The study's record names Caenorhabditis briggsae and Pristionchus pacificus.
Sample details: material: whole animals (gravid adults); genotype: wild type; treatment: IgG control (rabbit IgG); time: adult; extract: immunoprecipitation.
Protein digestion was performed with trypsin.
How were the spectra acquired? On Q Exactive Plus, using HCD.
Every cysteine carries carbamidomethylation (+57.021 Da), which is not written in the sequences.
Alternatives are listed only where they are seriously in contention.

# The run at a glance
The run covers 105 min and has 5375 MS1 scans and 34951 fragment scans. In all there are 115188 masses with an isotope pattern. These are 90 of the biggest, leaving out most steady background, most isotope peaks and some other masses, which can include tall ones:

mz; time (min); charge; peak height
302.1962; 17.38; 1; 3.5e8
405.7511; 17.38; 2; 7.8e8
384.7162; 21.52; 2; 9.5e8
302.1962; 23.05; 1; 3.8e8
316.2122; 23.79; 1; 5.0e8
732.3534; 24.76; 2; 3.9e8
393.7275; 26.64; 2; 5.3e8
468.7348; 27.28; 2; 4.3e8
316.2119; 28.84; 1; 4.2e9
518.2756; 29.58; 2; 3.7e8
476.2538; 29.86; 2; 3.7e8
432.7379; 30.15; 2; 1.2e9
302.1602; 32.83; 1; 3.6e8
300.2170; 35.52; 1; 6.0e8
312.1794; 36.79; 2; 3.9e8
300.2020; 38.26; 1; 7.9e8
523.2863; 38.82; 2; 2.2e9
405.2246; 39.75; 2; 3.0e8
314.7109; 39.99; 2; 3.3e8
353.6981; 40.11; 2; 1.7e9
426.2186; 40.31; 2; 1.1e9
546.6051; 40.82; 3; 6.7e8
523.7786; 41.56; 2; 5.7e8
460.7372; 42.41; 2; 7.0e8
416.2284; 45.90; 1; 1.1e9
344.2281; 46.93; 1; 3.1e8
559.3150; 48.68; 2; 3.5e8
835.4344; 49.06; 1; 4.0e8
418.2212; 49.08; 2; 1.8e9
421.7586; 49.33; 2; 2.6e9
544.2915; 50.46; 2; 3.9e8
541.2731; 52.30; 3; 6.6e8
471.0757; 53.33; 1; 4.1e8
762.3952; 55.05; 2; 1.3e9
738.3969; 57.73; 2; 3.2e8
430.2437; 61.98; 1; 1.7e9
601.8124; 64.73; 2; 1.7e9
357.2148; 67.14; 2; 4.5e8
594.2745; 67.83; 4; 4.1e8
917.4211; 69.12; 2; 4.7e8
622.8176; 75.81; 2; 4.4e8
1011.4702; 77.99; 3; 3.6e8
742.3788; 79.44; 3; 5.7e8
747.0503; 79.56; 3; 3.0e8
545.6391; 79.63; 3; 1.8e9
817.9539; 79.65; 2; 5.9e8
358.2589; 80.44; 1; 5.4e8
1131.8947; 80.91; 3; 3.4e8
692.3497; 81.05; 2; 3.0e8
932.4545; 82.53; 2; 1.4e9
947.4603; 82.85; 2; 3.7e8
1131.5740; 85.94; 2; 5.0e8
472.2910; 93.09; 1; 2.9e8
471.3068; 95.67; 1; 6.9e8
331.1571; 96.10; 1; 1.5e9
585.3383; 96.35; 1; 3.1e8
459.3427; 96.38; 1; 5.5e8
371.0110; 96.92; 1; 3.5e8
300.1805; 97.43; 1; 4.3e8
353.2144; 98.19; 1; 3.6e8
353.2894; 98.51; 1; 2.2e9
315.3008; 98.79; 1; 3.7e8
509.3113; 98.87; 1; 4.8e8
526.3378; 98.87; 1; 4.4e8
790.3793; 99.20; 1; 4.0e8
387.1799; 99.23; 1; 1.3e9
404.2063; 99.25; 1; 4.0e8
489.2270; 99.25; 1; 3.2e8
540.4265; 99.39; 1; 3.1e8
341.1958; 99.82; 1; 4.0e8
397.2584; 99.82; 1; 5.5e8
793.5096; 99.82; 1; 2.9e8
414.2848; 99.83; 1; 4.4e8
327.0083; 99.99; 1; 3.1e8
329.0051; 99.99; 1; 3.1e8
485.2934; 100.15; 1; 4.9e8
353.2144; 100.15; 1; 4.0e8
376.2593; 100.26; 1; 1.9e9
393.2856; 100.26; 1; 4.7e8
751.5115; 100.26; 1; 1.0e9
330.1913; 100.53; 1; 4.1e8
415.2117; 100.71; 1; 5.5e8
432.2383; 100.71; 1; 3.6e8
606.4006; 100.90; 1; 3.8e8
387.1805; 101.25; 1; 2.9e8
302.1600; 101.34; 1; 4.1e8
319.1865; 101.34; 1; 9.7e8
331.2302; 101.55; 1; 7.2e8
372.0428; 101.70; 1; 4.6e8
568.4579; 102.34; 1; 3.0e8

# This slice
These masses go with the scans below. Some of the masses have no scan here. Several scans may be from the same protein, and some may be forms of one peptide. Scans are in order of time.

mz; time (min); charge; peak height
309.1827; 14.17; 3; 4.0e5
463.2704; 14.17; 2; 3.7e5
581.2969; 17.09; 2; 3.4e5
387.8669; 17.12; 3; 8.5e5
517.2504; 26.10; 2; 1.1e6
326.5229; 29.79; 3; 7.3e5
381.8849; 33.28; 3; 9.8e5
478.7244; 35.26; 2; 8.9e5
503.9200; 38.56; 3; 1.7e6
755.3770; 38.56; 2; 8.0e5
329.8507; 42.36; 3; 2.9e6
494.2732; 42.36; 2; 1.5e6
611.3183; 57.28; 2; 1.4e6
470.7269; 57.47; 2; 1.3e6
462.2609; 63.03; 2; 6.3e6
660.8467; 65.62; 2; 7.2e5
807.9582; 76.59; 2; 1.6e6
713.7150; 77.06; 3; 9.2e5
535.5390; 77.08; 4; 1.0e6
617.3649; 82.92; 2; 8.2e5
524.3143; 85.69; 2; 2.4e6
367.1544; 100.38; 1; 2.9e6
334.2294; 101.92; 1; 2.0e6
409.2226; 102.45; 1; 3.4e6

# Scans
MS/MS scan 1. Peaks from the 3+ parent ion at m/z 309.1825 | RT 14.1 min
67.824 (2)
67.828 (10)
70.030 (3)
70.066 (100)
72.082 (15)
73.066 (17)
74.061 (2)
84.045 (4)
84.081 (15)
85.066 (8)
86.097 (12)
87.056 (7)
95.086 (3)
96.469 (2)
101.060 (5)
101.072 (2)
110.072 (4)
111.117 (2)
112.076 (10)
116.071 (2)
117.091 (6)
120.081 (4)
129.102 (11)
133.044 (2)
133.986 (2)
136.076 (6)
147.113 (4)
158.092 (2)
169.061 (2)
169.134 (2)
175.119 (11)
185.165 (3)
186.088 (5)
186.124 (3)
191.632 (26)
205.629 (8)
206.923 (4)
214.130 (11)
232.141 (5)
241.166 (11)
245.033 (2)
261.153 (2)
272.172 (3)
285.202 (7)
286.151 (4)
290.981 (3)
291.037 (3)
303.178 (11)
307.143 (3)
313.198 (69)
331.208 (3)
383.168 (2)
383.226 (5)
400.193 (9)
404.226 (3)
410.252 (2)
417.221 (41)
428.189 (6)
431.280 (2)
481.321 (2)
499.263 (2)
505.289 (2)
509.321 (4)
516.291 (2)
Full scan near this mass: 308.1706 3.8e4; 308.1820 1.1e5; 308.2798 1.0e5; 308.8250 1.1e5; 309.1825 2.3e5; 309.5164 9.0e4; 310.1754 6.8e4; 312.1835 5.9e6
Identified fragments: 70.066 = imm(P) | 313.198 = b3 | 417.221 = y3 | 72.082 = imm(V) | 175.119 = y1 | 214.130 = b2 | 303.178 = y2 | 400.193 = y3-NH3 | 205.629 = b4++ | 285.202 = a3 | 87.056 = imm(N) | 509.321 = b5 | 84.045 = imm(Q-NH3) | 286.151 = y2-NH3 | 516.291 = y4 | 101.072 = imm(Q) | 499.263 = y4-NH3 | 158.092 = y1-NH3 | 410.252 = b4
Candidates:
1. GRVPVNQR	0.99
Source protein: Dihydrolipoyl dehydrogenase (WBGene00283307, A0A2A6BYH8, Pristionchus pacificus)

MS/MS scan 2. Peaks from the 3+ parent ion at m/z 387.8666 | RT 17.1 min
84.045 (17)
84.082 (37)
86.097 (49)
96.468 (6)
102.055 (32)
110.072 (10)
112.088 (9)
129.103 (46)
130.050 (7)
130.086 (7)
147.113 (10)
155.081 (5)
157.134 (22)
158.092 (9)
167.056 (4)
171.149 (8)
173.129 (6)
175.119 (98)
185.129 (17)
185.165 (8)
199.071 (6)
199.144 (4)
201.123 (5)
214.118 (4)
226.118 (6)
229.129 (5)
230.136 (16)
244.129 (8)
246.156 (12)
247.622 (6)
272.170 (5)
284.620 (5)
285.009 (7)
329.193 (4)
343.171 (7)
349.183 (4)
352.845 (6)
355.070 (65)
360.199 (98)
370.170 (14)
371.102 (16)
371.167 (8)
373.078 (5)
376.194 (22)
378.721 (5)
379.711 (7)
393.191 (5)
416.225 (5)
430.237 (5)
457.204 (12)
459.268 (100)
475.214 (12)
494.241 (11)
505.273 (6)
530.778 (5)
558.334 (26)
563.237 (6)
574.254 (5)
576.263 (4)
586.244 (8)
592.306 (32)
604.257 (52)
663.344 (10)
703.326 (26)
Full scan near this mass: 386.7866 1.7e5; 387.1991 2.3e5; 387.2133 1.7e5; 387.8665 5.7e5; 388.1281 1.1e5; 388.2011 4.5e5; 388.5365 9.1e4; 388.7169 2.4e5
Identified fragments: 459.268 = y4 | 175.119 = y1 | 360.199 = y3 | 604.257 = b6 | 84.082 = imm(K-NH3) | 102.055 = imm(E) | 703.326 = b7 | 558.334 = y5 | 84.045 = imm(E-H2O) | 230.136 = y4++ | 370.170 = b4-H2O | 457.204 = b5-H2O | 475.214 = b5 | 246.156 = y2 | 494.241 = b10++ | 158.092 = y1-NH3 | 112.088 = imm(R-NH3) | 244.129 = b2 | 171.149 = internal VV-CO | 586.244 = b6-H2O | 343.171 = y3-NH3 | 226.118 = b2-H2O | 393.191 = b8-NH3++ | 229.129 = y2-NH3 | 214.118 = internal VN | 576.263 = a6 | 199.144 = internal VV
Candidates:
1. KDGSSEVVNAR	0.99
Source protein: Dihydrolipoyl dehydrogenase (WBGene00283307, A0A2A6BYH8, Pristionchus pacificus)
Likely also present: LASGVSSR, charge 2, m/z 388.72; its peaks: 185.129 = b2 | 349.183 = y3 | 505.273 = y5 | 592.306 = y6 | 663.344 = y7

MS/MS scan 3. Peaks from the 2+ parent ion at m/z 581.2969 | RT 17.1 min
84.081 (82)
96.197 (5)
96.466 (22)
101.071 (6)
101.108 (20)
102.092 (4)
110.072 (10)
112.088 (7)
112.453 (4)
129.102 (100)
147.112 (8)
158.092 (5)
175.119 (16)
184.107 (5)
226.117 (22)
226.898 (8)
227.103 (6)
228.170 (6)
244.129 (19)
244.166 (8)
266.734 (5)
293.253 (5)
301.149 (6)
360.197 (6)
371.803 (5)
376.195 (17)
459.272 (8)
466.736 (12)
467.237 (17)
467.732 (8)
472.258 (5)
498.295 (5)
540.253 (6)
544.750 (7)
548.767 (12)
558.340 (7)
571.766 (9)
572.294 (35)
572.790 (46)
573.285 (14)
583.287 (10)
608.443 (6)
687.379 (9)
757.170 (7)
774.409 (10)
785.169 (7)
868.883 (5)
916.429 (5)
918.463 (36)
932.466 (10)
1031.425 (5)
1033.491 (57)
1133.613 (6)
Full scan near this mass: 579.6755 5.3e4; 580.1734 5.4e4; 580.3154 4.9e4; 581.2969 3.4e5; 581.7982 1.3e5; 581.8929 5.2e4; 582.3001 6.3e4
Same neutral mass as scan 2, at another charge and at about the same time. Recurring here: that scan's b2, y1, y3, y4 and y5.
Identified fragments: 84.081 = imm(K-NH3) | 1033.491 = y10 | 572.790 = precursor-NH3++ | 918.463 = y9 | 572.294 = precursor-H2O++ | 226.117 = b2-H2O | 101.108 = a1 | 244.129 = b2 | 175.119 = y1 | 774.409 = y7 | 687.379 = y6 | 459.272 = y4 | 558.340 = y5 | 112.088 = imm(R-NH3) | 227.103 = b2-NH3 | 301.149 = b3 | 360.197 = y3 | 158.092 = y1-NH3 | 916.429 = b9
Candidates:
1. KDGSSEVVNAR	0.99
Source protein: Dihydrolipoyl dehydrogenase (WBGene00283307, A0A2A6BYH8, Pristionchus pacificus)

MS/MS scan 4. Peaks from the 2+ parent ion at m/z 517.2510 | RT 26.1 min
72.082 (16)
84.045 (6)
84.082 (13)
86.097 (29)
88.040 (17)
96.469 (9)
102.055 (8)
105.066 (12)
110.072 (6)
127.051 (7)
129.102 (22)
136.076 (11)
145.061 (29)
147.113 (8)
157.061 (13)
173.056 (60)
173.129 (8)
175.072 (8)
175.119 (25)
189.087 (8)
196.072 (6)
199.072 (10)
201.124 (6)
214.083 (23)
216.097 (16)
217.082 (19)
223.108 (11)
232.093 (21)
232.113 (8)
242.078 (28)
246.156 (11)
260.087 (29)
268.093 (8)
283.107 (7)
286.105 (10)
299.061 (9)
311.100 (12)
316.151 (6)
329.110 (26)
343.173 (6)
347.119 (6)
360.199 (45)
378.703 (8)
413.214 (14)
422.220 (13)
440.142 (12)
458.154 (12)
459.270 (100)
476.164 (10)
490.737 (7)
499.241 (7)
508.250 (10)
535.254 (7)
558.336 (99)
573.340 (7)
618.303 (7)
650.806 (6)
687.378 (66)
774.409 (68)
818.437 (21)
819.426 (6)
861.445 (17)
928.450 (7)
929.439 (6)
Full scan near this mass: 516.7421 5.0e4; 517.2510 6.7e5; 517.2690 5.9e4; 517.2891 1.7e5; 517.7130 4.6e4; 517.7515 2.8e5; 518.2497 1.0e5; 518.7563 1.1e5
Relative to scan 2, the neutral mass is about 128.09 Da lighter. The peaks in common include that scan's y1, y2, y3, y4 and y5. Shifted by that mass: scan 2's b5 to 347.119 (b4 here), b6 to 476.164 (b5 here).
Identified fragments: 459.270 = y4 | 558.336 = y5 | 774.409 = y7 | 687.378 = y6 | 173.056 = b2 | 360.199 = y3 | 145.061 = a2 | 260.087 = b3 | 242.078 = b3-H2O | 329.110 = b4-H2O | 175.119 = y1 | 232.093 = a3 | 217.082 = internal SE | 88.040 = a1 | 861.445 = y8 | 72.082 = imm(V) | 157.061 = internal SS-H2O | 422.220 = y8-H2O++ | 458.154 = b5-H2O | 246.156 = y2 | 476.164 = b5 | 199.072 = internal SE-H2O | 102.055 = imm(E) | 175.072 = internal SS | 189.087 = internal SE-CO | 378.703 = y7-H2O++ | 84.045 = imm(E-H2O) | 316.151 = internal SEV | 347.119 = b4 | 343.173 = y3-NH3
Candidates:
1. DGSSEVVNAR	0.99
Source protein: Dihydrolipoyl dehydrogenase (WBGene00283307, A0A2A6BYH8, Pristionchus pacificus)

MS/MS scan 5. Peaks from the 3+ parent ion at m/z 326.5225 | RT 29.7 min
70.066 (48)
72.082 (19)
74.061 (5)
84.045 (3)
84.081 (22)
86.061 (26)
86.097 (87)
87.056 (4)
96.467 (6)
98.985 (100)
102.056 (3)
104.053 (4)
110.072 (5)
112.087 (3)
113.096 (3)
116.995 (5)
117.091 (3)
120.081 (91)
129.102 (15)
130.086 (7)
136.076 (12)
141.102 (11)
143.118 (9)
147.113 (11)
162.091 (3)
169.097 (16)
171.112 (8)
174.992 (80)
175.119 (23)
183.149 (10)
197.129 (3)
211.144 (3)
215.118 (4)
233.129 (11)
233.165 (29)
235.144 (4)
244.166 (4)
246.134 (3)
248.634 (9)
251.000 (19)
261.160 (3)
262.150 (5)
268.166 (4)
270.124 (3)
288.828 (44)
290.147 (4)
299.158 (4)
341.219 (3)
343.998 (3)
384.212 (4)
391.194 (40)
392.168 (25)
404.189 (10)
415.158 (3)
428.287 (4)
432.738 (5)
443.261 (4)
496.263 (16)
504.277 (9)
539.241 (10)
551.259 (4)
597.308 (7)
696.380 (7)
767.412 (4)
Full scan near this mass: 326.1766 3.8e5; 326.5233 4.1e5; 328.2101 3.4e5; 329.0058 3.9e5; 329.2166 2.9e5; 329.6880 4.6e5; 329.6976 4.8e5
Identified fragments: 86.097 = imm(L/I) | 70.066 = imm(P) | 288.828 = y8+++ | 175.119 = y1 | 72.082 = imm(V) | 496.263 = y4 | 183.149 = a2 | 248.634 = y4++ | 696.380 = y6 | 597.308 = y5 | 110.072 = imm(H) | 74.061 = imm(T) | 432.738 = y8++ | 262.150 = y2 | 299.158 = y5++ | 384.212 = y7++ | 767.412 = y7 | 268.166 = internal PAV | 211.144 = b2 | 112.087 = imm(R-NH3)
Candidates:
1. LPAVTPHSR	0.99
Source protein: AAA domain-containing protein (WBGene00280472, A0A8R1YZV3, Pristionchus pacificus)

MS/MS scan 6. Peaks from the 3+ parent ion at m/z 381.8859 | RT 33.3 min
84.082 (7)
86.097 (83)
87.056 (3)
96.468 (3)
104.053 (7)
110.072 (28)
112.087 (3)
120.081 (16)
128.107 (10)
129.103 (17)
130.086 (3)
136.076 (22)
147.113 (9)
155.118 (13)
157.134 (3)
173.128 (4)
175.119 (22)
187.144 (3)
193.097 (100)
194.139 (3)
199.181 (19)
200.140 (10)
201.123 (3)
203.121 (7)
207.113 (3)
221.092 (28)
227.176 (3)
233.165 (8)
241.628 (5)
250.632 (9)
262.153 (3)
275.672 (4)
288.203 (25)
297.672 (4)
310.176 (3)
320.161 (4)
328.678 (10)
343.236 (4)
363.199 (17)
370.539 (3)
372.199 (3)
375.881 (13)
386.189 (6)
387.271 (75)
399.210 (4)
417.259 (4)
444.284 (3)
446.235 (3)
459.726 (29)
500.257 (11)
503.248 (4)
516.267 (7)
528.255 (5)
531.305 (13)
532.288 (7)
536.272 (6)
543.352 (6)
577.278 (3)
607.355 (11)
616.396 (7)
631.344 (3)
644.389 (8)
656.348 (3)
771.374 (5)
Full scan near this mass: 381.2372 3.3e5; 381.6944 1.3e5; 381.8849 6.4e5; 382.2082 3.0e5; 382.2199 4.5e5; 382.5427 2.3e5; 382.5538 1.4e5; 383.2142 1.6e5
Identified fragments: 86.097 = imm(L/I) | 110.072 = imm(H) | 175.119 = y1 | 363.199 = y3 | 120.081 = imm(F) | 375.881 = precursor-H2O+++ | 531.305 = b4 | 500.257 = y4 | 250.632 = y4++ | 644.389 = b5 | 616.396 = a5 | 241.628 = y4-H2O++ | 417.259 = b3 | 87.056 = imm(N) | 112.087 = imm(R-NH3) | 262.153 = y2
Candidates:
1. RIFNIHTSR	0.99
Source protein: AAA domain-containing protein (WBGene00280472, A0A8R1YZV3, Pristionchus pacificus)

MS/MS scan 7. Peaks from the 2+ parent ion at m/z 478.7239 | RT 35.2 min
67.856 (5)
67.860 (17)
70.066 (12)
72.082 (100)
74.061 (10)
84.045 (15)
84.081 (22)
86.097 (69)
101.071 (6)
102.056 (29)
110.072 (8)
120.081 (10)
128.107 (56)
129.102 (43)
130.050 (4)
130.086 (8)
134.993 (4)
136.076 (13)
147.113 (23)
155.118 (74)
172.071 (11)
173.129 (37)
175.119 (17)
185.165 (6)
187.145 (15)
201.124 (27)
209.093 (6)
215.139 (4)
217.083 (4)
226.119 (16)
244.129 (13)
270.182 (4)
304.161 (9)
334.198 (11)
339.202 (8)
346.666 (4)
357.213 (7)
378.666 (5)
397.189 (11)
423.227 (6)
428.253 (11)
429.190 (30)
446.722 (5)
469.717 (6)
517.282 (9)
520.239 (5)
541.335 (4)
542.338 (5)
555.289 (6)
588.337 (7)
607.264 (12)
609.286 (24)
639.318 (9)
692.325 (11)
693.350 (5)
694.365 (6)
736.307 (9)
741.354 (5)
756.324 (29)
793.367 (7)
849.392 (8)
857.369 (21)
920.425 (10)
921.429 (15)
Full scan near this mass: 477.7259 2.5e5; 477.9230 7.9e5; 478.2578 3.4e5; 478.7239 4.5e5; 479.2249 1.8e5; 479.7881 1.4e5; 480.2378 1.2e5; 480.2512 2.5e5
Identified fragments: 72.082 = imm(V) | 129.102 = y1-H2O | 173.129 = a2 | 429.190 = y7++ | 102.056 = imm(E) | 756.324 = y6 | 201.124 = b2 | 609.286 = y5 | 147.113 = y1 | 84.081 = imm(K-NH3) | 857.369 = y7 | 84.045 = imm(E-H2O) | 397.189 = y7-CH4SO++ | 692.325 = y6-CH4SO | 74.061 = imm(T) | 120.081 = imm(F) | 130.086 = y1-NH3 | 423.227 = y3 | 469.717 = precursor-H2O++ | 378.666 = y6++ | 520.239 = y4-H2O | 446.722 = precursor-CH4SO++ | 346.666 = y6-CH4SO++
Candidates:
1. VTM(+15.99)ADFEK	0.99
Source protein: AAA domain-containing protein (WBGene00280472, A0A8R1YZV3, Pristionchus pacificus)

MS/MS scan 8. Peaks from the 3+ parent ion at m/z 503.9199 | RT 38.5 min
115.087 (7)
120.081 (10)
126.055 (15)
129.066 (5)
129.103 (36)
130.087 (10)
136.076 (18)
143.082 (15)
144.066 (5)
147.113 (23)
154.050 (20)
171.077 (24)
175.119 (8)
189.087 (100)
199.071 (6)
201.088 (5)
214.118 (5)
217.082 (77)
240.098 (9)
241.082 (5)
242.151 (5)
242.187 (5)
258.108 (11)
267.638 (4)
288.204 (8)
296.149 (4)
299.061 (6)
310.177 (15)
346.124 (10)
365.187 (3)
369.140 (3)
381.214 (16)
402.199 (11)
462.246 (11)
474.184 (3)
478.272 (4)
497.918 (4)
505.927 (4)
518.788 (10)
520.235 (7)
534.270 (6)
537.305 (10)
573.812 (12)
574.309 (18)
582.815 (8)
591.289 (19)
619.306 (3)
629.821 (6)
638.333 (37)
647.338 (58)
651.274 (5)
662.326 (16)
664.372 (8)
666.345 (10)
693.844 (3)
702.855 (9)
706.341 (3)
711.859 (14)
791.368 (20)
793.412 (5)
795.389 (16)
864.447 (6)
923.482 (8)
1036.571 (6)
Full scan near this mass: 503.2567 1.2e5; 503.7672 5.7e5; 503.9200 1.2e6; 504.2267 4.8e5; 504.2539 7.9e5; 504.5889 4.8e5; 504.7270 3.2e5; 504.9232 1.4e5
Identified fragments: 189.087 = a2 | 217.082 = b2 | 647.338 = y11++ | 638.333 = y11-H2O++ | 129.103 = y1-H2O | 147.113 = y1 | 136.076 = imm(Y) | 574.309 = y10-NH3++ | 795.389 = y7 | 381.214 = y3 | 310.177 = y2 | 711.859 = y12++ | 573.812 = y10-H2O++ | 258.108 = internal EQ | 462.246 = y8++ | 130.087 = y1-NH3 | 537.305 = y5 | 346.124 = b3 | 518.788 = y9++ | 666.345 = y6 | 240.098 = internal EQ-H2O | 702.855 = y12-H2O++ | 582.815 = y10++ | 923.482 = y8 | 199.071 = b2-H2O | 1036.571 = y9 | 242.151 = internal QL | 242.187 = internal LK | 497.918 = precursor-H2O+++ | 474.184 = b4
Candidates:
1. SEEQLKEEGVAYK	0.99
Source protein: Dihydrolipoyl dehydrogenase (WBGene00283307, A0A2A6BYH8, Pristionchus pacificus)
Likely also present: AAAESVLAM(+15.99)K, charge 2, m/z 503.77; its peaks: 143.082 = b2 | 214.118 = b3 | 365.187 = y3 | 478.272 = y4 | 664.372 = y6 | 793.412 = y7 | 864.447 = y8

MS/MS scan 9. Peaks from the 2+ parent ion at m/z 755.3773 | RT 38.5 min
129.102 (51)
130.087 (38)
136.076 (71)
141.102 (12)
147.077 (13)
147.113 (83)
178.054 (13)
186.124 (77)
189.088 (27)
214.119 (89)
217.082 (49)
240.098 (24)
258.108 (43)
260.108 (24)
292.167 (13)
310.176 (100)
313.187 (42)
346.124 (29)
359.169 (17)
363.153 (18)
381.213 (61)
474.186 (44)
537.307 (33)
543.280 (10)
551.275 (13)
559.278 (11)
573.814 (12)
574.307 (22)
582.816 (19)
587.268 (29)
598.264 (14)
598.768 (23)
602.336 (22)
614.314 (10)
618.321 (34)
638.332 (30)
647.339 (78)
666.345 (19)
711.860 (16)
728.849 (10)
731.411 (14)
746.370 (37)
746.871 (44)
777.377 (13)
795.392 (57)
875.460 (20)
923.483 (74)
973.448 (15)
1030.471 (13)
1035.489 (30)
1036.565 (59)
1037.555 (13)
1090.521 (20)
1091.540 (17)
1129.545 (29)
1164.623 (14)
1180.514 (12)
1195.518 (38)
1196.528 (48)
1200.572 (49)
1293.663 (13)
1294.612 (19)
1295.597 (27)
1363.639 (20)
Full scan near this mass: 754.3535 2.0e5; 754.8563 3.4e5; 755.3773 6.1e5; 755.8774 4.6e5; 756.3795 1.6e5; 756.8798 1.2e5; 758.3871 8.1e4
The same neutral mass as scan 8, at another charge and at about the same time. Shared peaks include scan 8's y5, y6, y7, y8, y9, y10++, y11++ and y12++.
Identified fragments: 310.176 = y2 | 147.113 = y1 | 647.339 = y11++ | 923.483 = y8 | 136.076 = imm(Y) | 381.213 = y3 | 1036.565 = y9 | 795.392 = y7 | 129.102 = y1-H2O | 1200.572 = b11 | 217.082 = b2 | 746.871 = precursor-H2O++ isotope | 474.186 = b4 | 258.108 = internal EQ | 130.087 = y1-NH3 | 746.370 = precursor-H2O++ | 537.307 = y5 | 638.332 = y11-H2O++ | 346.124 = b3 | 587.268 = b5 | 1129.545 = b10 | 189.088 = a2 | 240.098 = internal EQ-H2O | 574.307 = y10-NH3++ | 1363.639 = b12 | 582.816 = y10++ | 666.345 = y6 | 711.860 = y12++ | 973.448 = b8 | 1164.623 = y10 | 1030.471 = b9 | 777.377 = y7-H2O | 1293.663 = y11 | 292.167 = y2-H2O | 573.814 = y10-H2O++
Candidates:
1. SEEQLKEEGVAYK	0.99
Source protein: Dihydrolipoyl dehydrogenase (WBGene00283307, A0A2A6BYH8, Pristionchus pacificus)

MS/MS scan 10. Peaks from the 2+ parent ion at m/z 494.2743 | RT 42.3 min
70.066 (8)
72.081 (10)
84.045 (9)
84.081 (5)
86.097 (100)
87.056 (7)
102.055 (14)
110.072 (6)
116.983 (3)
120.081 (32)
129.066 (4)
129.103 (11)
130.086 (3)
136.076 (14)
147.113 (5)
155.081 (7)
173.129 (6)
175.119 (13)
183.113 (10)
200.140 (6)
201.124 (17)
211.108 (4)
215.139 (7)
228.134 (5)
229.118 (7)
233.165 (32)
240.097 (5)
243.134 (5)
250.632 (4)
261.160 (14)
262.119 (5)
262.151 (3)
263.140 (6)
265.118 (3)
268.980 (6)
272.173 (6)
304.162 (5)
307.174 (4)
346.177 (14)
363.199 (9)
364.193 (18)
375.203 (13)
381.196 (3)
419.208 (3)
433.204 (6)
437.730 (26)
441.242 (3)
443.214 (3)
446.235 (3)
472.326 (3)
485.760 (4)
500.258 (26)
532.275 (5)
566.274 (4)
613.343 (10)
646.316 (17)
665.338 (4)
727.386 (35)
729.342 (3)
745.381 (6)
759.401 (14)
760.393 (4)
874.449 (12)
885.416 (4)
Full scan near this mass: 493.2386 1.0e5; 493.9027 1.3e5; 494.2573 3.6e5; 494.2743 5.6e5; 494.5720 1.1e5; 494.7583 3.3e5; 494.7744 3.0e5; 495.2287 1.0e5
Relative to scan 6, this peptide measures about 156.10 Da lighter. The peaks in common include scan 6's y1, y2, y3, y4 and y4++. Shifted by that mass: scan 6's b3 to 261.160 (b2 here), b4 to 375.203 (b3 here).
Identified fragments: 86.097 = imm(L/I) | 727.386 = y6 | 233.165 = a2 | 120.081 = imm(F) | 500.258 = y4 | 437.730 = y7++ | 364.193 = y6++ | 261.160 = b2 | 346.177 = y3-NH3 | 175.119 = y1 | 375.203 = b3 | 874.449 = y7 | 613.343 = y5 | 363.199 = y3 | 87.056 = imm(N) | 110.072 = imm(H) | 200.140 = internal NI-CO | 262.119 = internal FN | 228.134 = internal NI | 485.760 = precursor-NH3++ | 250.632 = y4++ | 307.174 = y5++ | 262.151 = y2
Candidates:
1. IFNIHTSR	0.99
Source protein: AAA domain-containing protein (WBGene00280472, A0A8R1YZV3, Pristionchus pacificus)

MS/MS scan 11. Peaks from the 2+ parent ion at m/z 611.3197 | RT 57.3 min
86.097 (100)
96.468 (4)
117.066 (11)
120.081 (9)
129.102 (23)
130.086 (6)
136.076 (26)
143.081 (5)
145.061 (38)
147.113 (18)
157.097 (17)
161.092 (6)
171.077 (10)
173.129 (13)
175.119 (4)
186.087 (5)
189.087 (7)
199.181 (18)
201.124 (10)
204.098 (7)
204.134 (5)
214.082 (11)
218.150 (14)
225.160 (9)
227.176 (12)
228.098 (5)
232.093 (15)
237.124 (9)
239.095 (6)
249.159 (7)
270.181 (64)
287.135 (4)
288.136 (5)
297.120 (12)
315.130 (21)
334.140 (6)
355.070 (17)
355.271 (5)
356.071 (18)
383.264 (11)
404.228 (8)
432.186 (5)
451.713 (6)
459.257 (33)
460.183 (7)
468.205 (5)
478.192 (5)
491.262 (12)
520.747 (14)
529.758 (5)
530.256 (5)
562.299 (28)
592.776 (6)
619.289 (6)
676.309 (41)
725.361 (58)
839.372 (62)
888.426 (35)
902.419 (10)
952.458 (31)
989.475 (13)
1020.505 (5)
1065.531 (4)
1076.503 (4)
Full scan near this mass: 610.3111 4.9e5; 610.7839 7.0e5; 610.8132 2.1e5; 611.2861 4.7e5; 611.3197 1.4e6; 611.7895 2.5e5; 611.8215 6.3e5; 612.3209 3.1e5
Identified fragments: 86.097 = imm(L/I) | 270.181 = b3 | 839.372 = y8 | 676.309 = y7 | 459.257 = y5 | 952.458 = y9 | 136.076 = imm(Y) | 129.102 = a2 | 147.113 = y1 | 199.181 = internal IL-CO | 157.097 = b2 | 227.176 = internal IL | 383.264 = b4 | 130.086 = y1-NH3 | 619.289 = y6 | 355.271 = a4 | 204.134 = y2 | 1065.531 = y10
Candidates:
1. GVILYGCPGTGK	0.99
Source protein: AAA domain-containing protein (WBGene00280472, A0A8R1YZV3, Pristionchus pacificus)

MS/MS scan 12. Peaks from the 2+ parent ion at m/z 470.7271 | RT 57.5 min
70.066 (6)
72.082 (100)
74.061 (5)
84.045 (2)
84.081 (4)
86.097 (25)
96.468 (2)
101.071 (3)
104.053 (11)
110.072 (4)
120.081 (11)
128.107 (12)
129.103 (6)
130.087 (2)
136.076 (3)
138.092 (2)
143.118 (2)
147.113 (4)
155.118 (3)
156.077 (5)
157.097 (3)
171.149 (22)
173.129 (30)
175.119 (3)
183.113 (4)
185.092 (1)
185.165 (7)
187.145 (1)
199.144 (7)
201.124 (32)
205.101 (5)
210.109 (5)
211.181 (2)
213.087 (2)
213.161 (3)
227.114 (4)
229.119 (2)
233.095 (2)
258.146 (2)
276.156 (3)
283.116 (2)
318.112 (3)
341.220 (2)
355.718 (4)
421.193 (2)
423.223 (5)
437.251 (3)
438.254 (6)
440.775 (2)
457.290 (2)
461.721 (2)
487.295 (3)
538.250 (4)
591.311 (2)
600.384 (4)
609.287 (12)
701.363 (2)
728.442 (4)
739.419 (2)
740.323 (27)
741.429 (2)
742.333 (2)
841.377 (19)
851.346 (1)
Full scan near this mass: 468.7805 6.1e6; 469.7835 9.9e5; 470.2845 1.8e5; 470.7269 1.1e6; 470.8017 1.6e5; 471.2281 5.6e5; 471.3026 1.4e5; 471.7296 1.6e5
Compared with scan 7, the neutral mass is about 15.99 Da lighter. Recurring here: that scan's b2, y1, y3 and y5. Shifted by that mass, divided by the ion's charge: scan 7's y6 to 740.323, y7 to 841.377, y7++ to 421.193.
Identified fragments: 72.082 = imm(V) | 201.124 = b2 | 173.129 = a2 | 740.323 = y6 | 841.377 = y7 | 609.287 = y5 | 120.081 = imm(F) | 104.053 = imm(M) | 129.103 = y1-H2O | 423.223 = y3 | 74.061 = imm(T) | 205.101 = internal TM-CO | 147.113 = y1 | 84.081 = imm(K-NH3) | 538.250 = y4 | 183.113 = b2-H2O | 318.112 = internal MAD | 276.156 = y2 | 84.045 = imm(E-H2O) | 130.087 = y1-NH3 | 233.095 = internal TM | 258.146 = y2-H2O | 461.721 = precursor-H2O++ | 421.193 = y7++
Candidates:
1. VTMADFEK	0.99
Source protein: AAA domain-containing protein (WBGene00280472, A0A8R1YZV3, Pristionchus pacificus)

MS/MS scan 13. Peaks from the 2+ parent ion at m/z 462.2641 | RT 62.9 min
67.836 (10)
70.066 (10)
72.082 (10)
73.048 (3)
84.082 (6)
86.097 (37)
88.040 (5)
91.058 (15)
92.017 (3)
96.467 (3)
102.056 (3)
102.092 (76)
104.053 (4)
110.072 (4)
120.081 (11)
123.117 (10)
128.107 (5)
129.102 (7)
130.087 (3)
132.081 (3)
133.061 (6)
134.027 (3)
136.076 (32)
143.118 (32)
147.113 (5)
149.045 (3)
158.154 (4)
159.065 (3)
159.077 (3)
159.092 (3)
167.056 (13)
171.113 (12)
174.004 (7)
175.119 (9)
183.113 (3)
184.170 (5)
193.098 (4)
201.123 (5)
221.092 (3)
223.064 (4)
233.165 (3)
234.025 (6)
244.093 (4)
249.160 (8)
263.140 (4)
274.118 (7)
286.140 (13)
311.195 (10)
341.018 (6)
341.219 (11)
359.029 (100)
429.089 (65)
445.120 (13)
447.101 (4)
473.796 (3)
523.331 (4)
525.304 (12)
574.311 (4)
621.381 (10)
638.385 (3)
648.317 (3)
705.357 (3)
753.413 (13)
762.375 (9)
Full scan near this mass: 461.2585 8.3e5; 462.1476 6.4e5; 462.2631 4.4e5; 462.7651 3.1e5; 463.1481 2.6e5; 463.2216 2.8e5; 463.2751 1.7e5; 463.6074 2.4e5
Identified fragments: 86.097 = imm(L/I) | 143.118 = a2 | 286.140 = b3 | 753.413 = y7 | 525.304 = y5 | 171.113 = b2 | 341.219 = y3 | 70.066 = imm(P) | 129.102 = y1-H2O | 84.082 = imm(K-NH3) | 88.040 = imm(D) | 147.113 = y1 | 130.087 = y1-NH3 | 638.385 = y6
Candidates:
1. GIDLPSPPK	0.98
Source protein: Dihydrolipoyl dehydrogenase (WBGene00283307, A0A2A6BYH8, Pristionchus pacificus)

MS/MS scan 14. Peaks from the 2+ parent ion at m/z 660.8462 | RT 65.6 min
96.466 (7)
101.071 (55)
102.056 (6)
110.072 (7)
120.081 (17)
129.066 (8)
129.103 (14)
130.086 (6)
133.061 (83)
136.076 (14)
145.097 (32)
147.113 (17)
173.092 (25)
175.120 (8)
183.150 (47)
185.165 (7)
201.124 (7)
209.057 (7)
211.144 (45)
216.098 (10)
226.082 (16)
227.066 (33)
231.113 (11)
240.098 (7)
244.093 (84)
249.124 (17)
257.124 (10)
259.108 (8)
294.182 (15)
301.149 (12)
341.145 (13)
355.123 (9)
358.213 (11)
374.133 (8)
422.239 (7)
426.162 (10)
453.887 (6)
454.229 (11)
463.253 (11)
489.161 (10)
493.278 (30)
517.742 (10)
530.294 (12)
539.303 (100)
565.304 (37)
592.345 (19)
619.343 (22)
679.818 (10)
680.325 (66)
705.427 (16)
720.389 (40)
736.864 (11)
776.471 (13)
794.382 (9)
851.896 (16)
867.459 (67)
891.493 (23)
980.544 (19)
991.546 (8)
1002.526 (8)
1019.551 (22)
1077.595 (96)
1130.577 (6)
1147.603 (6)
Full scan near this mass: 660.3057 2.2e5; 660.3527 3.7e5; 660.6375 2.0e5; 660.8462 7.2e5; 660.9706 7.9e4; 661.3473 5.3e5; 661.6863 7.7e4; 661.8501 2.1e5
Identified fragments: 539.303 = y11++ | 1077.595 = y11 | 244.093 = b2 | 867.459 = y9 | 101.071 = imm(Q) | 183.150 = internal PL-CO | 211.144 = internal PL | 720.389 = y8 | 227.066 = b2-NH3 | 145.097 = internal TA-CO | 173.092 = internal TA | 619.343 = y7 | 980.544 = y10 | 120.081 = imm(F) | 249.124 = internal FT | 147.113 = y1 | 226.082 = b2-H2O | 129.103 = y1-H2O | 341.145 = b3 | 301.149 = internal GVGS | 530.294 = y11-H2O++ | 463.253 = y5 | 454.229 = b4 | 358.213 = internal PLF | 231.113 = internal FT-H2O | 216.098 = a2 | 201.124 = y2-NH3 | 130.086 = y1-NH3
Candidates:
1. DQPLFTGVGSTAK	0.99
Source protein: Uncharacterized protein (WBGene00096456, A0A2A6B4K1, Pristionchus pacificus)

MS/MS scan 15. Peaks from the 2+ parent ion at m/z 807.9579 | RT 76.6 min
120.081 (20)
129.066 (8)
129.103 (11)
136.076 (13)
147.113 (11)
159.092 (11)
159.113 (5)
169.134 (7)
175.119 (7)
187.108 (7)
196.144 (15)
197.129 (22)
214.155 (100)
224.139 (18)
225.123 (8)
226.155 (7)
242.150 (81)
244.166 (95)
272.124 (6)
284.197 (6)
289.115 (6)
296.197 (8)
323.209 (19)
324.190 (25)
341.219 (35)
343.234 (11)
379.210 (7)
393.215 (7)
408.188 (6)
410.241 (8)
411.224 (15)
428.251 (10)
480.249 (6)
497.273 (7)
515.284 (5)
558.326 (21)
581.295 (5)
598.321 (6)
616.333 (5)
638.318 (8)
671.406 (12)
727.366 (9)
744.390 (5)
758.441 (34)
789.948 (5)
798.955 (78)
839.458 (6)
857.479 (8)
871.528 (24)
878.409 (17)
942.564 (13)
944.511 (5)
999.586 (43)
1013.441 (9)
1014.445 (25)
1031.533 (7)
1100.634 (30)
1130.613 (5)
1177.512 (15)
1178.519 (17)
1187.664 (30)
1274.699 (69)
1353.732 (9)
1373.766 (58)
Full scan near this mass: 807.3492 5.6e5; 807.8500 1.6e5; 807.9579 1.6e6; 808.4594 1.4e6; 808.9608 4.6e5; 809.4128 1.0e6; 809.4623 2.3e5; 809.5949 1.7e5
Identified fragments: 214.155 = a2 | 244.166 = y2 | 242.150 = b2 | 798.955 = precursor-H2O++ | 1274.699 = y13 | 1373.766 = y14 | 999.586 = y10 | 341.219 = b3 | 758.441 = y7 | 1100.634 = y11 | 1187.664 = y12 | 324.190 = b3-NH3 | 871.528 = y8 | 197.129 = internal VP | 558.326 = y5 | 323.209 = b3-H2O | 224.139 = b2-H2O | 411.224 = b4-NH3 | 942.564 = y9 | 671.406 = y6 | 147.113 = y1 | 343.234 = y3 | 129.103 = y1-H2O | 428.251 = b4 | 1353.732 = b14-H2O | 727.366 = b8-NH3 | 225.123 = b2-NH3 | 857.479 = b9 | 410.241 = b4-H2O | 129.066 = internal GA | 226.155 = y2-H2O | 497.273 = b5-H2O | 169.134 = internal VP-CO | 187.108 = internal VS | 839.458 = b9-H2O | 598.321 = b6-H2O | 515.284 = b5 | 616.333 = b6 | 159.113 = internal VS-CO | 944.511 = b10 | 744.390 = b8
Candidates:
1. QIVSSTGALSLSQVPK	0.99
Source protein: Dihydrolipoyl dehydrogenase (WBGene00283307, A0A2A6BYH8, Pristionchus pacificus)

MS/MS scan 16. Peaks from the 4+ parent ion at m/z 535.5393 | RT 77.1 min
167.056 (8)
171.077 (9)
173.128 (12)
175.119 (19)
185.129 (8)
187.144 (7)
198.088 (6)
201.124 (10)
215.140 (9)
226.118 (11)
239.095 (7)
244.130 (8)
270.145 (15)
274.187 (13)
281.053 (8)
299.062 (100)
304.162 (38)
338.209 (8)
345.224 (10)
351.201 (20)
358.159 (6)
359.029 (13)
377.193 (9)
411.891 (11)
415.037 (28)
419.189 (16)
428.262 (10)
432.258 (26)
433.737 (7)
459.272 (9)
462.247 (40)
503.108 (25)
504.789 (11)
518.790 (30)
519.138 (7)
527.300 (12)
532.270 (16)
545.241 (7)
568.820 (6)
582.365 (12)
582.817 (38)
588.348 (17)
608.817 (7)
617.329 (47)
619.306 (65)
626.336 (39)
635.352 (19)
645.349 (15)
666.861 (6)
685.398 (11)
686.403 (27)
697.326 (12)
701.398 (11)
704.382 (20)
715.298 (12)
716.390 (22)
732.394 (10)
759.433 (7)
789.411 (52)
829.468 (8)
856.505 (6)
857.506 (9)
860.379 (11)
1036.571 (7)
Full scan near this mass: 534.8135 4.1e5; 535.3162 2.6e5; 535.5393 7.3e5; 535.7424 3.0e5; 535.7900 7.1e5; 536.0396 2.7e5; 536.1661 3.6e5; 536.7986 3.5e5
Identified fragments: 619.306 = y5 | 789.411 = y7 | 617.329 = b11-H2O++ | 462.247 = b8++ | 626.336 = b11++ | 582.817 = b10++ | 304.162 = y2 | 518.790 = b9++ | 704.382 = b13++ | 175.119 = y1 | 419.189 = y3 | 532.270 = y4 | 173.128 = internal IS-CO | 226.118 = internal SVG-H2O | 732.394 = y6 | 201.124 = internal IS | 377.193 = b6++ | 244.130 = internal SVG | 433.737 = b7++ | 1036.571 = b9 | 666.861 = b12-H2O++ | 358.159 = internal LDE
Candidates:
1. RPFTHNLGLQSVGISLDER	0.99
Source protein: Dihydrolipoyl dehydrogenase (WBGene00283307, A0A2A6BYH8, Pristionchus pacificus)

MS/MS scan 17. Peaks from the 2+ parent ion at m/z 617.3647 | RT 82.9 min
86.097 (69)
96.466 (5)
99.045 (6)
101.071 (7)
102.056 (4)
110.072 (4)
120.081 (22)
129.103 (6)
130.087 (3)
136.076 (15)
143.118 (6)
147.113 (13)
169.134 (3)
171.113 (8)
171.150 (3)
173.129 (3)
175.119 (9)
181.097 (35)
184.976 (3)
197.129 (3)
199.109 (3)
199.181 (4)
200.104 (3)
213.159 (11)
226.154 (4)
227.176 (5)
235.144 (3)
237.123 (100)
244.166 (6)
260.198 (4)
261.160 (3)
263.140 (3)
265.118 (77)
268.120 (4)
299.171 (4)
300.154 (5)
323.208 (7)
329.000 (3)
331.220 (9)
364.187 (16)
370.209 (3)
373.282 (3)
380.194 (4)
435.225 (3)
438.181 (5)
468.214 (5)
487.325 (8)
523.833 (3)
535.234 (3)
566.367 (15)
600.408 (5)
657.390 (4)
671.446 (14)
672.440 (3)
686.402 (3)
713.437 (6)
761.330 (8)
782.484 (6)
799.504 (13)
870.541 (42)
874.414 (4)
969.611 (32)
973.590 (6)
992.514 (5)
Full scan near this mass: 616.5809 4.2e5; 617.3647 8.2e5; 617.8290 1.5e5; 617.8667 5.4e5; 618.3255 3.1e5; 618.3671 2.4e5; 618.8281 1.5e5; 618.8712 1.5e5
Identified fragments: 237.123 = a2 | 265.118 = b2 | 86.097 = imm(L/I) | 870.541 = y8 | 969.611 = y9 | 364.187 = b3 | 136.076 = imm(Y) | 671.446 = y6 | 147.113 = y1 | 799.504 = y7 | 171.113 = internal VA | 487.325 = y4 | 101.071 = imm(Q) | 129.103 = y1-H2O | 143.118 = internal VA-CO | 782.484 = y7-NH3 | 600.408 = y5 | 227.176 = internal LL | 260.198 = y2 | 199.181 = internal LL-CO | 299.171 = internal VAQ | 235.144 = internal YV-CO | 130.087 = y1-NH3 | 435.225 = b4 | 370.209 = internal VAQA | 263.140 = internal YV | 200.104 = internal AQ | 373.282 = y3
Candidates:
1. TYVAQAINLLK	0.99
Source protein: Uncharacterized protein (WBGene00096456, A0A2A6B4K1, Pristionchus pacificus)

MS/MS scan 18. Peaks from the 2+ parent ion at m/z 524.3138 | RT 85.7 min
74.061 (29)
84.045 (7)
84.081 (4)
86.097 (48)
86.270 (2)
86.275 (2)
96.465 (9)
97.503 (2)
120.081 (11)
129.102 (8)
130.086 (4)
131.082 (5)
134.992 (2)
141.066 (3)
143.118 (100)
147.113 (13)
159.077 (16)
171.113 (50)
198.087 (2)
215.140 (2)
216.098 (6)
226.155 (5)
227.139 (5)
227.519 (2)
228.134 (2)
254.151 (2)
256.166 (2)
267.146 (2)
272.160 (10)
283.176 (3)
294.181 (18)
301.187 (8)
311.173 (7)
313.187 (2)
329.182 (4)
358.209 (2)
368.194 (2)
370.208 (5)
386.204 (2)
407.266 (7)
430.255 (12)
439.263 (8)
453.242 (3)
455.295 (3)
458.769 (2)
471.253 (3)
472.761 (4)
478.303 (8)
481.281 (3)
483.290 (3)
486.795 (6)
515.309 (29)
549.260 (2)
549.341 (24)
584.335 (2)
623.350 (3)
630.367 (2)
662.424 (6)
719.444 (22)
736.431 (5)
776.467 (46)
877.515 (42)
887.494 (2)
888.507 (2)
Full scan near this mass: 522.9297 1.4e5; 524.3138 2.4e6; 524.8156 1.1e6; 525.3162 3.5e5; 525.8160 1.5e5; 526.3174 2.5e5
Identified fragments: 143.118 = a2 | 171.113 = b2 | 86.097 = imm(L/I) | 776.467 = y8 | 877.515 = y9 | 515.309 = precursor-H2O++ | 74.061 = imm(T) | 549.341 = y5 | 719.444 = y7 | 294.181 = y2 | 159.077 = internal TG | 147.113 = y1 | 430.255 = y9-H2O++ | 120.081 = imm(F) | 272.160 = b3 | 129.102 = y1-H2O | 301.187 = a4 | 478.303 = y4 | 439.263 = y9++ | 311.173 = b4-H2O | 407.266 = y3 | 486.795 = y10-H2O++ | 662.424 = y6 | 216.098 = internal TGG | 131.082 = internal TG-CO | 736.431 = b9-H2O | 130.086 = y1-NH3 | 329.182 = b4 | 84.081 = imm(K-NH3) | 481.281 = b6-H2O | 623.350 = b8-H2O | 141.066 = internal TG-H2O | 313.187 = internal GIAA | 228.134 = internal GGI | 358.209 = a5 | 368.194 = b5-H2O | 198.087 = internal TGG-H2O | 254.151 = b3-H2O | 386.204 = b5 | 215.140 = internal LT | 256.166 = internal IAA
Candidates:
1. GLTGGIAALFK	0.99
Source protein: Dihydrolipoyl dehydrogenase (WBGene00283307, A0A2A6BYH8, Pristionchus pacificus)

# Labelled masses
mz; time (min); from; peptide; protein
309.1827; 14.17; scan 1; GRVPVNQR; Dihydrolipoyl dehydrogenase (A0A2A6BYH8)
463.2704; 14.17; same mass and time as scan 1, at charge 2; GRVPVNQR; Dihydrolipoyl dehydrogenase (A0A2A6BYH8)
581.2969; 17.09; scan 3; KDGSSEVVNAR; Dihydrolipoyl dehydrogenase (A0A2A6BYH8)
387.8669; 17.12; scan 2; KDGSSEVVNAR; Dihydrolipoyl dehydrogenase (A0A2A6BYH8)
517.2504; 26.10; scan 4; DGSSEVVNAR; Dihydrolipoyl dehydrogenase (A0A2A6BYH8)
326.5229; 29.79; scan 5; LPAVTPHSR; AAA domain-containing protein (A0A8R1YZV3)
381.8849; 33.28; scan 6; RIFNIHTSR; AAA domain-containing protein (A0A8R1YZV3)
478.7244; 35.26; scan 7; VTM(+15.99)ADFEK; AAA domain-containing protein (A0A8R1YZV3)
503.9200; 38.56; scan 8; SEEQLKEEGVAYK; Dihydrolipoyl dehydrogenase (A0A2A6BYH8)
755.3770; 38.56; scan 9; SEEQLKEEGVAYK; Dihydrolipoyl dehydrogenase (A0A2A6BYH8)
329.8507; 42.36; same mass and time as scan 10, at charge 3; IFNIHTSR; AAA domain-containing protein (A0A8R1YZV3)
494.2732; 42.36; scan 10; IFNIHTSR; AAA domain-containing protein (A0A8R1YZV3)
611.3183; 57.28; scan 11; GVILYGCPGTGK; AAA domain-containing protein (A0A8R1YZV3)
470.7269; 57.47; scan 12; VTMADFEK; AAA domain-containing protein (A0A8R1YZV3)
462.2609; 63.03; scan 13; GIDLPSPPK; Dihydrolipoyl dehydrogenase (A0A2A6BYH8)
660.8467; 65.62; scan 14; DQPLFTGVGSTAK; Uncharacterized protein (A0A2A6B4K1)
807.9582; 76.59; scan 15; QIVSSTGALSLSQVPK; Dihydrolipoyl dehydrogenase (A0A2A6BYH8)
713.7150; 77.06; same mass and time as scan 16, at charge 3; RPFTHNLGLQSVGISLDER; Dihydrolipoyl dehydrogenase (A0A2A6BYH8)
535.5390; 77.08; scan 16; RPFTHNLGLQSVGISLDER; Dihydrolipoyl dehydrogenase (A0A2A6BYH8)
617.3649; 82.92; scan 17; TYVAQAINLLK; Uncharacterized protein (A0A2A6B4K1)
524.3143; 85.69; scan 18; GLTGGIAALFK; Dihydrolipoyl dehydrogenase (A0A2A6BYH8)
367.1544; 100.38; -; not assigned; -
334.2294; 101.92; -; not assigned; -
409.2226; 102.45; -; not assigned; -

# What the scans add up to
- Scans 1, 2, 3, 4, 8, 9, 13, 15, 16 and 18: 8 peptides of Dihydrolipoyl dehydrogenase (WBGene00283307, A0A2A6BYH8, Pristionchus pacificus). These scans cover residues 121-129, 145-155, 179-189, 211-226, 327-353 and 416-428 of its 521 residues.
- Scans 5, 6, 7, 10, 11 and 12: 5 peptides of AAA domain-containing protein (WBGene00280472, A0A8R1YZV3, Pristionchus pacificus). These scans cover residues 54-62, 234-245, 376-384 and 427-434 of its 453 residues.
- Scans 14 and 17: 2 peptides of Uncharacterized protein (WBGene00096456, A0A2A6B4K1, Pristionchus pacificus). These scans cover residues 153-165 and 212-222 of its 333 residues.